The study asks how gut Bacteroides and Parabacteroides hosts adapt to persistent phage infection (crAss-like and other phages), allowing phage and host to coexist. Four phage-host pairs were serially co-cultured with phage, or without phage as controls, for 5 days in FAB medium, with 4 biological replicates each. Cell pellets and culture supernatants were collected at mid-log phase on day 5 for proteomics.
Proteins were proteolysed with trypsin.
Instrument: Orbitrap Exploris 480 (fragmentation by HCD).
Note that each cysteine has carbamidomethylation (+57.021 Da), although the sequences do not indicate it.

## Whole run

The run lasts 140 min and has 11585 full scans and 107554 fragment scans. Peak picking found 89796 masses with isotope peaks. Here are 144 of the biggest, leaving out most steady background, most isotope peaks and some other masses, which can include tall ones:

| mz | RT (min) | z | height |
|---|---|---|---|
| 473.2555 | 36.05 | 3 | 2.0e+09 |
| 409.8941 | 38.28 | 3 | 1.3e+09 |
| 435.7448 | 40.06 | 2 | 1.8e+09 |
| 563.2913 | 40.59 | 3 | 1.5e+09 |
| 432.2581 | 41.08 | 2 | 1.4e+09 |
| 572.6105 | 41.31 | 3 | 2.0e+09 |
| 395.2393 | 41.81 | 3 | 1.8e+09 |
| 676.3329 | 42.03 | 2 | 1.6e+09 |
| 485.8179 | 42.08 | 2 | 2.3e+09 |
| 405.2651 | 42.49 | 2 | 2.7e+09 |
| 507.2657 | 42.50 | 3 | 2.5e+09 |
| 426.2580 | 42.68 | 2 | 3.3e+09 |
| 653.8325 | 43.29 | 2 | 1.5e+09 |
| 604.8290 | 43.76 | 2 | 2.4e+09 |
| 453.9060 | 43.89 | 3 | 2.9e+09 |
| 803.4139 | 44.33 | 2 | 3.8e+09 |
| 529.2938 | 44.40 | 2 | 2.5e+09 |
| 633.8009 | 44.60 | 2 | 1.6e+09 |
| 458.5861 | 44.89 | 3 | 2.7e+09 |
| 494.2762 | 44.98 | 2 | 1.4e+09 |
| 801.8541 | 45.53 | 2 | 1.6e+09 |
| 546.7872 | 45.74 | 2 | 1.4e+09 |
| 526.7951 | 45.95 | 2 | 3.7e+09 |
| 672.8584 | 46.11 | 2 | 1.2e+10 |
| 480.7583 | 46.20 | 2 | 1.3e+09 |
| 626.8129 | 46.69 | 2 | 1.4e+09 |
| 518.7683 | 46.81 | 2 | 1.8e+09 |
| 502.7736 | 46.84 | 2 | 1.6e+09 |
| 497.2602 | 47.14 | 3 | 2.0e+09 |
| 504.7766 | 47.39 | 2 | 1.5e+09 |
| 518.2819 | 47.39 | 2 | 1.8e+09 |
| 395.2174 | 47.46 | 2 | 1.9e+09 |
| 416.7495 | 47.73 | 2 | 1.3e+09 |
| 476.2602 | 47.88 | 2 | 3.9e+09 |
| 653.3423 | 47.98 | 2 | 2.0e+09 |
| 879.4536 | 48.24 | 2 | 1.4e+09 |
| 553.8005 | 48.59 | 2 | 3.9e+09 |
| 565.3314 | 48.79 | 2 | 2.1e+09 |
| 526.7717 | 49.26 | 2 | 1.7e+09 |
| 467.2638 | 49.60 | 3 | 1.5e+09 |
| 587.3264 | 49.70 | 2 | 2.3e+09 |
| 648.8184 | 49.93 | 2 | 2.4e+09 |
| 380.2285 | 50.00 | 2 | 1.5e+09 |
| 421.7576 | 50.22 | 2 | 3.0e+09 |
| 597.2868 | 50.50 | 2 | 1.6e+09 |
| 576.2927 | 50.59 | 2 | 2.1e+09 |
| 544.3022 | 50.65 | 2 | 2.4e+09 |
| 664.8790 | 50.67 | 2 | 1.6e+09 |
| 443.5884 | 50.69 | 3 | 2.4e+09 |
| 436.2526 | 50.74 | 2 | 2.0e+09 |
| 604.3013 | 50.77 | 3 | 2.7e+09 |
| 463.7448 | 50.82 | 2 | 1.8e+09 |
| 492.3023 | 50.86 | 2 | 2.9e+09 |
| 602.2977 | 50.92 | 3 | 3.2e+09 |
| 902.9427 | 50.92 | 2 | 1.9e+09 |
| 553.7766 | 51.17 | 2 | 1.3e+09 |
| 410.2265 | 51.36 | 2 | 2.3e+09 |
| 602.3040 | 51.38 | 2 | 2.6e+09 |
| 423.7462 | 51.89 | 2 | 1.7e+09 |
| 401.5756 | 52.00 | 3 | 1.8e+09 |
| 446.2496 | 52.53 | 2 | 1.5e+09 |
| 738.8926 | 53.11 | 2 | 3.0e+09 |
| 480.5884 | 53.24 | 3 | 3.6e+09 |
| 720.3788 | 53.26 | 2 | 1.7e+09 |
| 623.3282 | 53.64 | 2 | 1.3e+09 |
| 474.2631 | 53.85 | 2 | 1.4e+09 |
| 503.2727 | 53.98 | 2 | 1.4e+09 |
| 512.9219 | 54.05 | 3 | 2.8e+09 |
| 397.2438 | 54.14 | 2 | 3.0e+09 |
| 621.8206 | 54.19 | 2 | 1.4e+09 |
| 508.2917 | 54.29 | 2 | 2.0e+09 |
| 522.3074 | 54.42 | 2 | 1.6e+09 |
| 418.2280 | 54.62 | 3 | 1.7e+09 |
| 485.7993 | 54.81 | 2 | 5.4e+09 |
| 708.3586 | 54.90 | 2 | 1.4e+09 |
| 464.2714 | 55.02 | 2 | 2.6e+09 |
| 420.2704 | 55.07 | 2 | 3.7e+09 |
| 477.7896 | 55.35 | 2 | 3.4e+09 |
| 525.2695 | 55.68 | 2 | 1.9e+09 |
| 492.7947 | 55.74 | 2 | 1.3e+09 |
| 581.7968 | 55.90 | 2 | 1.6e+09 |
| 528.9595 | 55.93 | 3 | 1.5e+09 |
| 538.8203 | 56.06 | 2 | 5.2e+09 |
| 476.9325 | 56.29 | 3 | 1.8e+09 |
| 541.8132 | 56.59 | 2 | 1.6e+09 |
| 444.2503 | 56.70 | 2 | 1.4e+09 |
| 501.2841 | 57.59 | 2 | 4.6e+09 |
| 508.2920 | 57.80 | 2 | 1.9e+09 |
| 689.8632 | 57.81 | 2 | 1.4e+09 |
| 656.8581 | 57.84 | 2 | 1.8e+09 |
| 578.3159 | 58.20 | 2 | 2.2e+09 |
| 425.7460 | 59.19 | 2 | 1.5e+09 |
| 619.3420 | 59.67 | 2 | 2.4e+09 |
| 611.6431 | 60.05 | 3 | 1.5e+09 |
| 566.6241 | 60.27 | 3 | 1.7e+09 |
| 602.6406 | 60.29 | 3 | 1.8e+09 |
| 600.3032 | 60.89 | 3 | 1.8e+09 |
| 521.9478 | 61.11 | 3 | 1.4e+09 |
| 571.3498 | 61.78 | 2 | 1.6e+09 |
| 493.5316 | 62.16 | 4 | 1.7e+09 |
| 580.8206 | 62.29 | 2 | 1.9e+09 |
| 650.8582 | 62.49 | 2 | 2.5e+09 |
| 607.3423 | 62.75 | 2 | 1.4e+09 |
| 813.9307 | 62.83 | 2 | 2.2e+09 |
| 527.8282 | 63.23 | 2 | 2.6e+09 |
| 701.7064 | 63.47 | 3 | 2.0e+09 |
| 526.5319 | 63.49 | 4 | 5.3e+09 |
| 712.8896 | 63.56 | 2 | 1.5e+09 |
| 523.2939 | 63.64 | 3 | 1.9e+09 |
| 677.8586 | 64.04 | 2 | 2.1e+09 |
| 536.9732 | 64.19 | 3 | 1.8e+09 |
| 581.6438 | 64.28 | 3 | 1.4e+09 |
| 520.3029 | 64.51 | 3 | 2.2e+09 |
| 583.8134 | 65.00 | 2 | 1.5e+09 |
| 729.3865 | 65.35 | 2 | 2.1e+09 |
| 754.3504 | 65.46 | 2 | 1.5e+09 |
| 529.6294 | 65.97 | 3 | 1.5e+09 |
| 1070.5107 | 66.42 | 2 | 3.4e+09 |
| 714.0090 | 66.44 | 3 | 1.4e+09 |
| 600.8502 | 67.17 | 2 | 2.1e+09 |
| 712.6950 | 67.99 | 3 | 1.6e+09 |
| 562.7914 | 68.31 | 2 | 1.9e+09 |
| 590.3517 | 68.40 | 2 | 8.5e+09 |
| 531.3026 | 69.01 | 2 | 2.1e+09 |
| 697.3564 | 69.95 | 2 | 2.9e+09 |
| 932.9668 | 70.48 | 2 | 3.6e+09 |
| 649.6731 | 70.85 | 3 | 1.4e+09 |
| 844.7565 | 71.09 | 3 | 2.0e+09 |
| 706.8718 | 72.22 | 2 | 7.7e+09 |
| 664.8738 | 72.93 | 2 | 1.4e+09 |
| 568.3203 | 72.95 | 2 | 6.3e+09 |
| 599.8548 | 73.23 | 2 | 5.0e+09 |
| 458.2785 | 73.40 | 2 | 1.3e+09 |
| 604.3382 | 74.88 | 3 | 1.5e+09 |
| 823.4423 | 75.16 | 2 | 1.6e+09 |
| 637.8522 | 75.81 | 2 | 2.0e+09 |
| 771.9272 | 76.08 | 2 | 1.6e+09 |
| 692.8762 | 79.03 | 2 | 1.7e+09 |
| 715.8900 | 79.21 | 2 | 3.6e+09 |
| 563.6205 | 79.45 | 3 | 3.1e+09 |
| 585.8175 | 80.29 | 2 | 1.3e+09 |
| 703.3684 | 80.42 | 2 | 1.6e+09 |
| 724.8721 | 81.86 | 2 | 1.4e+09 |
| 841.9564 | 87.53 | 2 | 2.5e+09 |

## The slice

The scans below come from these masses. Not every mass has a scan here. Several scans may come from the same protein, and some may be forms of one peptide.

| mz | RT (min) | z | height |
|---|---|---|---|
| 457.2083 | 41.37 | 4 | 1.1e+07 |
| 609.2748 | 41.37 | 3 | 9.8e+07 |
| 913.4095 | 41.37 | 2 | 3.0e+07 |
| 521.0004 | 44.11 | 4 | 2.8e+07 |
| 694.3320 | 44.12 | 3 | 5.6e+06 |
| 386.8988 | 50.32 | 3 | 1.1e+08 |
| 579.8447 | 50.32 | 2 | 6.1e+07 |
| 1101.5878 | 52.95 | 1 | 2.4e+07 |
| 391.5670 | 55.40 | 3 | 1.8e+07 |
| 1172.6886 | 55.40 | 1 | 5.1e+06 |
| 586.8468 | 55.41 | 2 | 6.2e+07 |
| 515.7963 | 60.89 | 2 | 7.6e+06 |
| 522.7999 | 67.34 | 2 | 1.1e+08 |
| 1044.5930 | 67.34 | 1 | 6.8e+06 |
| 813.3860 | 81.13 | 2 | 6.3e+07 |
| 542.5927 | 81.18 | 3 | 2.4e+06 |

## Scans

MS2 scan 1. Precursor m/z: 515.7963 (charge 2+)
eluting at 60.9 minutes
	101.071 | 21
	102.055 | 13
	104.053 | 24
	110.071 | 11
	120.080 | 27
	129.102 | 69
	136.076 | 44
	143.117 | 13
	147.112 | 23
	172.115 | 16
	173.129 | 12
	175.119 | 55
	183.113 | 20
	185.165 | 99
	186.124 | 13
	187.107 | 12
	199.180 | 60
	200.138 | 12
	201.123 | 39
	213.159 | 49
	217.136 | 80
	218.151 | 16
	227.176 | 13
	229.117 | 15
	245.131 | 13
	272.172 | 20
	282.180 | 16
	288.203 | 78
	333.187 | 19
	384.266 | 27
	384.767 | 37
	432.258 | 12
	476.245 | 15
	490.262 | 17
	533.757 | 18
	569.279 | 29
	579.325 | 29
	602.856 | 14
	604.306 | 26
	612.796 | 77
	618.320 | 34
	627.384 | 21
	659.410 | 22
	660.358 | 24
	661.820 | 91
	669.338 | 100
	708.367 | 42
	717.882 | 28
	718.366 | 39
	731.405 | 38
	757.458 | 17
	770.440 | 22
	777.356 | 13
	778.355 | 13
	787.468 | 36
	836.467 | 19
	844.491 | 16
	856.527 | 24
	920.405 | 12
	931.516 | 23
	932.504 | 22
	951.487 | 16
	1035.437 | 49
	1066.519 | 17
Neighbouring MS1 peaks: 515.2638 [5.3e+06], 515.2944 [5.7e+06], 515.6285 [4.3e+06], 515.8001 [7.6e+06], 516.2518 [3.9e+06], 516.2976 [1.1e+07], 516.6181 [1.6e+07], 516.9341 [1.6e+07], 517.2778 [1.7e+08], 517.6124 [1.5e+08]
Peak identities:
175.119 y1
490.262 y4
618.320 y5
731.405 y6
844.491 y7
931.516 y8
187.107 b2
282.180 b3-18
101.071 immonium Q
Putative peptide: VSIIQSIDR
Match confidence: probable

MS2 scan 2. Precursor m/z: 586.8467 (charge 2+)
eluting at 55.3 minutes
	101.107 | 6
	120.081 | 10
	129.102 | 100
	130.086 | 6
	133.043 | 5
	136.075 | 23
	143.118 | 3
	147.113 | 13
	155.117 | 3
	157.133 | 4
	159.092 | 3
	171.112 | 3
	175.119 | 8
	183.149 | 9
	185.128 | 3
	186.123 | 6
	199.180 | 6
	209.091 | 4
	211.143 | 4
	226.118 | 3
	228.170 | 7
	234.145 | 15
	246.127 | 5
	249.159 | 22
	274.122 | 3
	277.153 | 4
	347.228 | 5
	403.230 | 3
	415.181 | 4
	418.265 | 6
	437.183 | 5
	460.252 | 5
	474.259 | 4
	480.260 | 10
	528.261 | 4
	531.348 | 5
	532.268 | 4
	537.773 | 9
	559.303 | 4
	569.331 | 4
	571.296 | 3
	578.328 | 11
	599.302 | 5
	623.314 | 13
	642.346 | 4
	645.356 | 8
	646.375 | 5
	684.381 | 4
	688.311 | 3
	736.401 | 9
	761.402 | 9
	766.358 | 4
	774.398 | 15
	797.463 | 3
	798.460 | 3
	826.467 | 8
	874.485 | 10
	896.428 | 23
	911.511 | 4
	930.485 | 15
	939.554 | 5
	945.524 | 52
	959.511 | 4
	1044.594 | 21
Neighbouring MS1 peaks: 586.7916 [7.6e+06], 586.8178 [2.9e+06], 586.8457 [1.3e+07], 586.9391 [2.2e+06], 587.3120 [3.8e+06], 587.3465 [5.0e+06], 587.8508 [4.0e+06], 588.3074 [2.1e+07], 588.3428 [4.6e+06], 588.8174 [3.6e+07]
Peak identities:
147.113 y1
234.145 y2
347.228 y3
418.265 y4
531.348 y5
646.375 y6
761.402 y7
874.485 y8
945.524 y9
1044.594 y10
228.170 b2
642.346 b6
826.467 b8
939.554 b9
129.102 y1-18
130.086 y1-17
211.143 b2-17
101.107 a1
578.328 precursor-17^2
415.181 internal-ALDD
Putative peptide: KVALDDIALSK
Match confidence: secure
Probably co-isolated: YICIYGGAQK [z=2] - b2 277.153, y4 403.230, b3 437.183, y5 460.252, y6 623.314, y7 736.401, y8 896.428

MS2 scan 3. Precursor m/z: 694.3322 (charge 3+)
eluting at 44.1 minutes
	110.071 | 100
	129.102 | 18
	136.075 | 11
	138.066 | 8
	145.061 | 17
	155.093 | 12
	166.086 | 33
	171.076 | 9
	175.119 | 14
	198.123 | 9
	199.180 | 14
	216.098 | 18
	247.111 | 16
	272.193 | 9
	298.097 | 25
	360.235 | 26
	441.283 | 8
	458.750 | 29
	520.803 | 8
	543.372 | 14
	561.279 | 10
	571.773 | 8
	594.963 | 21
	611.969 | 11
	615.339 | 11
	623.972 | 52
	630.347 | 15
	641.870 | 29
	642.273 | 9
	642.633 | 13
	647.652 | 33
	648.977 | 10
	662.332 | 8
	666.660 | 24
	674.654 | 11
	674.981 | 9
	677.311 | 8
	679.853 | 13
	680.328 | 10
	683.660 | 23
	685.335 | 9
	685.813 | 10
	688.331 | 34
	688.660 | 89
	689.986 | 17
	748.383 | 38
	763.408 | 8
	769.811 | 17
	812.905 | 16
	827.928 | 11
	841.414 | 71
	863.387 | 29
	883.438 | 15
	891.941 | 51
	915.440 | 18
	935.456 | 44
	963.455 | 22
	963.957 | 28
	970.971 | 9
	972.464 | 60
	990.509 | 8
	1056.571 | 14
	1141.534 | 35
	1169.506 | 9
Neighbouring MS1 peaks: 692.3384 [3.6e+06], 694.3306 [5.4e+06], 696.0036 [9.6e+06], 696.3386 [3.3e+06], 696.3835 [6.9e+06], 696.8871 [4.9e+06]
Peak identities:
175.119 y1
543.372 y4
272.193 y4^2
520.803 y8^2
641.870 y10^2
763.408 y12^2
827.928 y13^2
972.464 y15^2
298.097 b2
769.811 b12^2
883.438 y14-18^2
963.455 y15-18^2
963.957 y15-17^2
688.331 precursor-18^3
688.660 precursor-17^3
110.071 immonium H
Putative peptide: HCEENEIERPEDLRVR
Match confidence: secure

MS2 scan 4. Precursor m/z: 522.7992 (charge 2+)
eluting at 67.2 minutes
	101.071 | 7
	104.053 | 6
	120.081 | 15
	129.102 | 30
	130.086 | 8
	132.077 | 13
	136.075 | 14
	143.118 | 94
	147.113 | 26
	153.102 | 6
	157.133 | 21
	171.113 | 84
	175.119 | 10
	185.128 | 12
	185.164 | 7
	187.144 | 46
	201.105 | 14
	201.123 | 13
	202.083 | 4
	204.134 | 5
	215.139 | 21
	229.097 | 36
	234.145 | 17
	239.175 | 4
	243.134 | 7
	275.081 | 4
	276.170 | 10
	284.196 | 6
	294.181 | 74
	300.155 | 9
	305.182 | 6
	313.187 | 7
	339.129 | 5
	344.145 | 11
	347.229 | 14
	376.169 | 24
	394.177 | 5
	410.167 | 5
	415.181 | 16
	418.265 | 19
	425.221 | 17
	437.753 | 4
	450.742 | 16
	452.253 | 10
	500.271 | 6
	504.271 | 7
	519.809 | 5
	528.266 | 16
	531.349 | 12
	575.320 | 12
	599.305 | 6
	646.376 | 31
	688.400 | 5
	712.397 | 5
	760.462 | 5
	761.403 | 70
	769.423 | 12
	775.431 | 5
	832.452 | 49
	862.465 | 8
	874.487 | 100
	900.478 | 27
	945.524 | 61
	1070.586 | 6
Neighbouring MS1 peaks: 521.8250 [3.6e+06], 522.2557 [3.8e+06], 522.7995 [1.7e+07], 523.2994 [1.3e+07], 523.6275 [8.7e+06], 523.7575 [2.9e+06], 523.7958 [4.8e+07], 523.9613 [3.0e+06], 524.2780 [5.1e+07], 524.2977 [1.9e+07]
Compared with scan 2, this peptide measures about 128.10 Da lighter. Shared peaks include that scan's y2, y3, y4, y5, y6, y7, y8 and y9.
Peak identities:
147.113 y1
234.145 y2
347.229 y3
418.265 y4
531.349 y5
646.376 y6
761.403 y7
874.487 y8
945.524 y9
171.113 b2
284.196 b3
129.102 y1-18
130.086 y1-17
153.102 b2-18
143.118 a2
157.133 internal-AL-28
185.128 internal-AL
201.123 internal-LS
300.155 internal-ALD
344.145 internal-LDD
415.181 internal-ALDD
Putative peptide: VALDDIALSK
Match confidence: secure
Probably co-isolated: NCGFIFTGK [z=2] - y2 204.134, b2 275.081, y3 305.182, y4 452.253, y6 712.397, y7 769.423

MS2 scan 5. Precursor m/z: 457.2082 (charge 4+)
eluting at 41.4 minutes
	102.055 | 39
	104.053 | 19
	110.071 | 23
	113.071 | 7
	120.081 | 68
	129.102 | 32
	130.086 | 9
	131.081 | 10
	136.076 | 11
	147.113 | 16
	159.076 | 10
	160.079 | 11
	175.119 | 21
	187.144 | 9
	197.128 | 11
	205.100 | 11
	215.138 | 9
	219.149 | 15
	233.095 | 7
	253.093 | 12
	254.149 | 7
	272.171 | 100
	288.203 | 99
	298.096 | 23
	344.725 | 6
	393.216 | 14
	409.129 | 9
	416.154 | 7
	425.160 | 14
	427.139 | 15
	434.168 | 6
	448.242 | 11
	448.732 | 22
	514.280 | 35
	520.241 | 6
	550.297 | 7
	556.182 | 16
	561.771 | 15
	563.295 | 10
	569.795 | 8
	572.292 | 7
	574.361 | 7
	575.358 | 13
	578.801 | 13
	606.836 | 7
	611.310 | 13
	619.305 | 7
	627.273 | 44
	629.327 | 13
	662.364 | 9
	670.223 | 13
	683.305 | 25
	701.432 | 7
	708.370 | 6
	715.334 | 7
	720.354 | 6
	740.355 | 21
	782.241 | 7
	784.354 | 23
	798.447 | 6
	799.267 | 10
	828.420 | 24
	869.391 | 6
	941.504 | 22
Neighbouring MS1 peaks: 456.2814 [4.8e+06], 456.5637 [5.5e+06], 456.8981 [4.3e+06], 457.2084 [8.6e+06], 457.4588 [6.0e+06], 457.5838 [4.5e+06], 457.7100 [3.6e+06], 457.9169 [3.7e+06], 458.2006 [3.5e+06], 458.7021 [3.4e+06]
Compared with scan 3, the neutral mass is about 255.17 Da lighter. Shared peaks include scan 3's b2 and y1. Moved by the same mass, divided by the ion's charge: scan 3's y4 to 288.203 (y2 here), y8^2 to 393.216 (y6^2 here), y10^2 to 514.280 (y8^2 here).
Peak identities:
175.119 y1
288.203 y2
629.327 y5
393.216 y6^2
514.280 y8^2
578.801 y9^2
298.096 b2
427.139 b3
556.182 b4
670.223 b5
799.267 b6
611.310 y5-18
448.732 y7-18^2
569.795 y9-18^2
409.129 b3-18
782.241 b6-17
102.055 immonium E
110.071 immonium H
Putative peptide: HCEENEIERPEDLR
Match confidence: secure

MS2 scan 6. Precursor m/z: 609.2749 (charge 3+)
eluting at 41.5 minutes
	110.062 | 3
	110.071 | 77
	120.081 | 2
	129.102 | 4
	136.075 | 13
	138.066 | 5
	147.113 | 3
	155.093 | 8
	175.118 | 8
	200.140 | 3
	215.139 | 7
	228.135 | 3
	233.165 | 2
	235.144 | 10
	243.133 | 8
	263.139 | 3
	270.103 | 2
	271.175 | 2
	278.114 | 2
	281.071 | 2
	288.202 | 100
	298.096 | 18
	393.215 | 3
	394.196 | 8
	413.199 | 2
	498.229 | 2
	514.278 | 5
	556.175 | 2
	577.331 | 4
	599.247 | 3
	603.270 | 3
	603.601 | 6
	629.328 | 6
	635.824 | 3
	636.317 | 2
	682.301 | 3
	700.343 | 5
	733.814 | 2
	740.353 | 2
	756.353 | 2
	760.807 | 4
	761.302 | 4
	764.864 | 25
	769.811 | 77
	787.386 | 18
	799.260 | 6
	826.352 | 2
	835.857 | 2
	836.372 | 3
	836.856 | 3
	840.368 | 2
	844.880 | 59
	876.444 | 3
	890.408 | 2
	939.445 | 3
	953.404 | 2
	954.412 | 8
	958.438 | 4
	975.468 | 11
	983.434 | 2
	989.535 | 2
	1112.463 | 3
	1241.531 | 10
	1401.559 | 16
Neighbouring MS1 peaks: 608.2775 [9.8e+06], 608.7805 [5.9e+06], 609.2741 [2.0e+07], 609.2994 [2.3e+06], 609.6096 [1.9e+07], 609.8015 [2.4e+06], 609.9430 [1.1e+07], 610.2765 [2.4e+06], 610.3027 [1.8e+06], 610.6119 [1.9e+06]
The same neutral mass as scan 5, at another charge and at about the same time. Recurring here: that scan's b2, b4, b6, y1, y2, y5, y6^2 and y8^2.
Peak identities:
175.118 y1
288.202 y2
629.328 y5
393.215 y6^2
514.278 y8^2
635.824 y10^2
700.343 y11^2
764.864 y12^2
844.880 y13^2
298.096 b2
556.175 b4
799.260 b6
599.247 b9^2
769.811 b12^2
826.352 b13^2
271.175 y2-17
756.353 y12-17^2
836.372 y13-17^2
760.807 b12-18^2
761.302 b12-17^2
270.103 a2
603.270 precursor-18^3
603.601 precursor-17^3
215.139 internal-EI-28
243.133 internal-EI
498.229 internal-RPED
110.071 immonium H
Putative peptide: HCEENEIERPEDLR
Match confidence: secure

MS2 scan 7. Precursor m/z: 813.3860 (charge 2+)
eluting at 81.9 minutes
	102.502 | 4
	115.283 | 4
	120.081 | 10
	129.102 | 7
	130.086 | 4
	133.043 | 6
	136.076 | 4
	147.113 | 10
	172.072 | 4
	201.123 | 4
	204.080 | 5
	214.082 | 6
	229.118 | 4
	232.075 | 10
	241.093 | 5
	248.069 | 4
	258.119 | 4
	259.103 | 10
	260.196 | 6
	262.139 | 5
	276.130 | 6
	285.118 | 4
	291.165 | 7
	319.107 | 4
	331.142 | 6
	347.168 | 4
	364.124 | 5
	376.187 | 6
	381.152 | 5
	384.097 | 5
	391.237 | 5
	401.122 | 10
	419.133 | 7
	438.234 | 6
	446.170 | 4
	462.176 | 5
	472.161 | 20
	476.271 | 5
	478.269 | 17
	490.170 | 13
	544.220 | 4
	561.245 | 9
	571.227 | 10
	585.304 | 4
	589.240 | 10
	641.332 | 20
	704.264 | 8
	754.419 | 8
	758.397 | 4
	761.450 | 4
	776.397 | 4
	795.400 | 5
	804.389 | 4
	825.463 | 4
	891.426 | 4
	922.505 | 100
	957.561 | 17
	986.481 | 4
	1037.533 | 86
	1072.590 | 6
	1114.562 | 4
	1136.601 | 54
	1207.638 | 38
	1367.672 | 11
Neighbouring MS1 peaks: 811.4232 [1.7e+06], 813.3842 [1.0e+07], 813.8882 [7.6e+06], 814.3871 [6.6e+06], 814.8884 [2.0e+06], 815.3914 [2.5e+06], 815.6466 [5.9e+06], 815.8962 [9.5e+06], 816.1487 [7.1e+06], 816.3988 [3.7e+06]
Peak identities:
147.113 y1
260.196 y2
391.237 y3
478.269 y4
641.332 y5
754.419 y6
922.505 y8
1037.533 y9
1136.601 y10
1207.638 y11
1367.672 y12
172.072 b3
259.103 b4
419.133 b5
490.170 b6
589.240 b7
704.264 b8
129.102 y1-18
130.086 y1-17
241.093 b4-18
401.122 b5-18
472.161 b6-18
571.227 b7-18
462.176 a6
561.245 a7
804.389 precursor-18^2
204.080 internal-CA-28
232.075 internal-CA
248.069 internal-SC
319.107 internal-SCA
331.142 internal-CAV
446.170 internal-CAVD
133.043 immonium C(cam)
136.076 immonium Y
Putative peptide: GGGSCAVDPALYSMLK
Match confidence: secure

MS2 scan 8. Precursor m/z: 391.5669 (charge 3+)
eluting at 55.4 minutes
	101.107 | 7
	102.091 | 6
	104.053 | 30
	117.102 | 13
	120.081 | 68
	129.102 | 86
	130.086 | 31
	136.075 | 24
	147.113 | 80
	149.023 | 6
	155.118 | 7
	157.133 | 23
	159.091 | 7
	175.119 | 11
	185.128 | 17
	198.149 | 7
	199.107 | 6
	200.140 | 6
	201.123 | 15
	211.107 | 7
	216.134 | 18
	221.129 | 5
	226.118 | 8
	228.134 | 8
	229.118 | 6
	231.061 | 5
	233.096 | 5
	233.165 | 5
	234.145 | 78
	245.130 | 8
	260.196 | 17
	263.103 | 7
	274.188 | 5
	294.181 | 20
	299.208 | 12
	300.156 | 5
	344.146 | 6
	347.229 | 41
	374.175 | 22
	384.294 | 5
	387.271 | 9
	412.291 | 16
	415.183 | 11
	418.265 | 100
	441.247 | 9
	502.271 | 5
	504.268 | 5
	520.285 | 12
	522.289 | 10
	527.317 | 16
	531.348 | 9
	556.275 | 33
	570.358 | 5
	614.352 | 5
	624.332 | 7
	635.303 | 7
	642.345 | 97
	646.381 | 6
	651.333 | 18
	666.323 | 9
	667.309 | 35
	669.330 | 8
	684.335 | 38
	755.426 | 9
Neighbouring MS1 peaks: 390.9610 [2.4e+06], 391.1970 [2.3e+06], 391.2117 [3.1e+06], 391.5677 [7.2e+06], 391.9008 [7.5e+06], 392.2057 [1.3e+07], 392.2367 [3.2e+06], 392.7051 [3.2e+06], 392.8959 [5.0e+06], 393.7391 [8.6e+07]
The same neutral mass as scan 2, at another charge and at about the same time. Recurring here: scan 2's b6, y1, y2, y3, y4, y5 and y6.
Peak identities:
147.113 y1
234.145 y2
347.229 y3
418.265 y4
531.348 y5
646.381 y6
299.208 b3
412.291 b4
527.317 b5
642.345 b6
755.426 b7
129.102 y1-18
130.086 y1-17
216.134 y2-18
201.123 y4-17^2
624.332 b6-18
101.107 a1
384.294 a4
614.352 a6
157.133 internal-AL-28
185.128 internal-AL
229.118 internal-LD
231.061 internal-DD
300.156 internal-ALD
344.146 internal-LDD
415.183 internal-ALDD
Putative peptide: KVALDDIALSK
Match confidence: secure

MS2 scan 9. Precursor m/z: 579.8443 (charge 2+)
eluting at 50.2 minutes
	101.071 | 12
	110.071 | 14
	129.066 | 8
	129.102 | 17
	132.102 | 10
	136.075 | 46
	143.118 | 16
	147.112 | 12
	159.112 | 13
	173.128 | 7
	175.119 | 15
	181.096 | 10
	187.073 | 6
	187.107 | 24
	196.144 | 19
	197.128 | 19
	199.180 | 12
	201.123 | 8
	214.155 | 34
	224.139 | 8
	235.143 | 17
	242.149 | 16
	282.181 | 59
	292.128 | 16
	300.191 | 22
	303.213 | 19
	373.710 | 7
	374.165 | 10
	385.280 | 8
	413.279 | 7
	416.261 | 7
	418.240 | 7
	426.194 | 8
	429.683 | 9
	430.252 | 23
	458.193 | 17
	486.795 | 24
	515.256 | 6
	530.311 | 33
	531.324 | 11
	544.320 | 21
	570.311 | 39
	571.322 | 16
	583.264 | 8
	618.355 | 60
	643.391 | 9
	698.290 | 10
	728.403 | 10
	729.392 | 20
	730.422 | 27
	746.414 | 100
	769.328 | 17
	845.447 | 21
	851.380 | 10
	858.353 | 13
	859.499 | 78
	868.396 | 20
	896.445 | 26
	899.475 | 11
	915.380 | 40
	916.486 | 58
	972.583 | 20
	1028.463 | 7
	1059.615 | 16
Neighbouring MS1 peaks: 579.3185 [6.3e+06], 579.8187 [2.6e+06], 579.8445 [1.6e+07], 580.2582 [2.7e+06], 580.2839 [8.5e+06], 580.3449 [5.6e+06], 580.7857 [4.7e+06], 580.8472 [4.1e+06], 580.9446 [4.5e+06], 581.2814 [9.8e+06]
Compared with scan 1, the neutral mass is about 128.10 Da heavier. Recurring here: that scan's b2. Shifted by that mass: scan 1's y1 to 303.213 (y2 here), y4 to 618.355 (y5 here), y5 to 746.414 (y6 here), y6 to 859.499 (y7 here), y7 to 972.583 (y8 here).
Peak identities:
147.112 y1
303.213 y2
418.240 y3
531.324 y4
618.355 y5
746.414 y6
373.710 y6^2
859.499 y7
430.252 y7^2
972.583 y8
486.795 y8^2
1059.615 y9
530.311 y9^2
187.107 b2
300.191 b3
413.279 b4
129.102 y1-18
728.403 y6-18
729.392 y6-17
282.181 b3-18
159.112 a2
385.280 a4
173.128 internal-SI-28
201.123 internal-SI
101.071 immonium Q
Putative peptide: VSIIQSIDRK
Match confidence: secure
Probably co-isolated: QIADSVQQLR [z=2] - y1 175.119, b2 242.149, y3 416.261, y4 544.320, y5 643.391, y6 730.422, y7 845.447, y8 916.486

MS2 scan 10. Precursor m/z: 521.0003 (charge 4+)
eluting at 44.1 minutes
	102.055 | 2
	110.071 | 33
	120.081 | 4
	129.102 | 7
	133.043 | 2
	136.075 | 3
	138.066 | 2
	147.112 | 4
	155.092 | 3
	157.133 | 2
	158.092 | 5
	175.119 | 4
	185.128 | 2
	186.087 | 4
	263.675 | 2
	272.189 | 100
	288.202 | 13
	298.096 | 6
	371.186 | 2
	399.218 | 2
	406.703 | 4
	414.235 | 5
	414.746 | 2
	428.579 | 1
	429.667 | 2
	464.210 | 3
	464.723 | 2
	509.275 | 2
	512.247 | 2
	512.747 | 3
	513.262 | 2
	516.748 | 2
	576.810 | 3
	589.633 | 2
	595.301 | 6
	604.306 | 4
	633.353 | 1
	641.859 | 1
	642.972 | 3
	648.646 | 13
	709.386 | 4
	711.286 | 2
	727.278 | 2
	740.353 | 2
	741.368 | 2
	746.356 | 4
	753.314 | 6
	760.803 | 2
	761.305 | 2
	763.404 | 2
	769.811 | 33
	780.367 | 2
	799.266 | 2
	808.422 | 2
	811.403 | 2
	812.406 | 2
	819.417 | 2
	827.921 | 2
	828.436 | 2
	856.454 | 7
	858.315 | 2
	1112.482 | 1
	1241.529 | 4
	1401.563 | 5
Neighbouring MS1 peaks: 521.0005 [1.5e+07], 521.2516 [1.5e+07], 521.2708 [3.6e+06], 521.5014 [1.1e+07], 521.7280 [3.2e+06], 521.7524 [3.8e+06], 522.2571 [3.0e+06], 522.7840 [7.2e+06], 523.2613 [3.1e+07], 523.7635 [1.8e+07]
The same neutral mass as scan 3, in a different charge state and at about the same time. Shared peaks include scan 3's b2, b12^2, y1, y4^2, y10^2, y12^2 and y13^2.
Peak identities:
175.119 y1
272.189 y4^2
641.859 y10^2
763.404 y12^2
509.275 y12^3
827.921 y13^2
595.301 y14^3
648.646 y15^3
298.096 b2
799.266 b6
769.811 b12^2
158.092 y1-17
263.675 y4-17^2
576.810 y9-17^2
633.353 y10-17^2
819.417 y13-17^2
760.803 b12-18^2
761.305 b12-17^2
516.748 precursor-17^4
512.247 internal-ERPE
102.055 immonium E
110.071 immonium H
133.043 immonium C(cam)
Putative peptide: HCEENEIERPEDLRVR
Match confidence: probable

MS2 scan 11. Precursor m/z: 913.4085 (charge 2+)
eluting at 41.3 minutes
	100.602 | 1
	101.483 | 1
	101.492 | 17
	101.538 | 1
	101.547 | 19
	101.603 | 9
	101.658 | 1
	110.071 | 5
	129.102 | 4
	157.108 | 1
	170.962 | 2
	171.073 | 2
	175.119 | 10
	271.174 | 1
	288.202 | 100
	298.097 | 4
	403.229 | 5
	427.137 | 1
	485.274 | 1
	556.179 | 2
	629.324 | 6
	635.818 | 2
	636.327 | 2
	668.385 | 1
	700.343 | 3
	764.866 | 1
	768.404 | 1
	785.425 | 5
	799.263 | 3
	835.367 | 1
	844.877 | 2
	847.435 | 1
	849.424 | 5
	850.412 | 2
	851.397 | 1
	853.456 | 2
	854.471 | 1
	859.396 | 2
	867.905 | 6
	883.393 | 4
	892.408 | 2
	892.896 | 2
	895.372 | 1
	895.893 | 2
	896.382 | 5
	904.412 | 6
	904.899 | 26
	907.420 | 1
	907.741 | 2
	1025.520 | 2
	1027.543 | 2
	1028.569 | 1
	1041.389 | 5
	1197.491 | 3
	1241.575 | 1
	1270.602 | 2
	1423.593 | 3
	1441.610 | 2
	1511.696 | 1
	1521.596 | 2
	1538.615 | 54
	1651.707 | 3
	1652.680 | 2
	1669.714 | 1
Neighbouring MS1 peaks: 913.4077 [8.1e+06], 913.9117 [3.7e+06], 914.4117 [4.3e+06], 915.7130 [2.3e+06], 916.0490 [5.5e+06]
The same neutral mass as scan 6, at another charge and at about the same time. The peaks in common include that scan's b6, y1, y2, y5, y10^2, y11^2, y12^2 and y13^2.
Peak identities:
175.119 y1
288.202 y2
403.229 y3
629.324 y5
785.425 y6
1027.543 y8
635.818 y10^2
700.343 y11^2
764.866 y12^2
844.877 y13^2
298.097 b2
427.137 b3
556.179 b4
799.263 b6
1041.389 b8
1197.491 b9
1423.593 b11
1538.615 b12
1651.707 b13
157.108 y1-18
271.174 y2-17
768.404 y6-17
1511.696 y12-17
1521.596 b12-17
904.412 precursor-18^2
904.899 precursor-17^2
110.071 immonium H
Putative peptide: HCEENEIERPEDLR
Match confidence: secure

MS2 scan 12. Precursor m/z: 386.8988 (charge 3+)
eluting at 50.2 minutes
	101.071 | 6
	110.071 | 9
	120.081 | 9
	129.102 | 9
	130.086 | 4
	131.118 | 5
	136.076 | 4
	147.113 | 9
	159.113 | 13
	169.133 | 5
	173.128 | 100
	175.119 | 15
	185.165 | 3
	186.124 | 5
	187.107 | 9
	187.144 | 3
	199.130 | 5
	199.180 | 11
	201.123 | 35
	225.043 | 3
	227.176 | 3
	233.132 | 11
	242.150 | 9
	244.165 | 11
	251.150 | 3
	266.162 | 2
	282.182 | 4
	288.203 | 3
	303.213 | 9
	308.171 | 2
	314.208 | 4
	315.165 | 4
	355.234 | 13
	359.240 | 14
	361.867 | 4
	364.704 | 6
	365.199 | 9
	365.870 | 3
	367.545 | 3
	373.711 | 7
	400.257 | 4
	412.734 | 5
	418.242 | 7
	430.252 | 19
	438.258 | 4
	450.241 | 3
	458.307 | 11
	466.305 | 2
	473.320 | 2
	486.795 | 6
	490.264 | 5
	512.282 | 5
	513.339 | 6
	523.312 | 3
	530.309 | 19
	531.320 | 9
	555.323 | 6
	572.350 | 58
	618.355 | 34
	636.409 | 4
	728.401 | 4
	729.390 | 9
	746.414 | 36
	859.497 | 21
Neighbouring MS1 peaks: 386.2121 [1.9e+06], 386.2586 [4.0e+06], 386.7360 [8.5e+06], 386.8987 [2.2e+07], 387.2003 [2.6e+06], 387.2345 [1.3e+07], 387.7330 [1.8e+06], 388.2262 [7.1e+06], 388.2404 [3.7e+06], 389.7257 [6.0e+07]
Same neutral mass as scan 9, at another charge and at about the same time. Recurring here: scan 9's y4, y5, y6, y6^2, y7, y7^2, y8^2 and y9^2.
Peak identities:
147.113 y1
303.213 y2
418.242 y3
531.320 y4
266.162 y4^2
618.355 y5
746.414 y6
373.711 y6^2
859.497 y7
430.252 y7^2
486.795 y8^2
530.309 y9^2
187.107 b2
129.102 y1-18
130.086 y1-17
728.401 y6-18
729.390 y6-17
364.704 y6-18^2
365.199 y6-17^2
282.182 b3-18
159.113 a2
314.208 internal-SII
355.234 internal-IIQ
101.071 immonium Q
Putative peptide: VSIIQSIDRK
Match confidence: secure

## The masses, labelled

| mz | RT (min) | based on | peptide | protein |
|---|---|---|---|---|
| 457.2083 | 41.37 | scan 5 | HCEENEIERPEDLR | recQ |
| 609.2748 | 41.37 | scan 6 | HCEENEIERPEDLR | recQ |
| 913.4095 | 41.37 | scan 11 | HCEENEIERPEDLR | recQ |
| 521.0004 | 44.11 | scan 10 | HCEENEIERPEDLRVR | recQ |
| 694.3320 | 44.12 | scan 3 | HCEENEIERPEDLRVR | recQ |
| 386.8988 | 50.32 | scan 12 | VSIIQSIDRK | recQ |
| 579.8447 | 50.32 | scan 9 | VSIIQSIDRK | recQ |
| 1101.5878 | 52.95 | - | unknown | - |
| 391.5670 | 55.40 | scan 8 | KVALDDIALSK | recQ |
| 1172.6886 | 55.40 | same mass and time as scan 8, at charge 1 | KVALDDIALSK | recQ |
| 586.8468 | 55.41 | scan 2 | KVALDDIALSK | recQ |
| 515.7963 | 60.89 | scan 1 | VSIIQSIDR | recQ |
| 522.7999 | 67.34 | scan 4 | VALDDIALSK | recQ |
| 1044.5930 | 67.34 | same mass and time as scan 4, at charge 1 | VALDDIALSK | recQ |
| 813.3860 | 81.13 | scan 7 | GGGSCAVDPALYSMLK | recQ |
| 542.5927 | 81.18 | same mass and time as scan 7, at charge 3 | GGGSCAVDPALYSMLK | recQ |

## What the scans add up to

- Scans 1, 2, 3, 4, 5, 6, 7, 8, 9, 10, 11 and 12: 7 peptides of DNA helicase RecQ (recQ, A0A414L2N4, Bacteroides intestinalis). These scans cover residues 526-541, 603-618 and 628-647 of its 727 residues.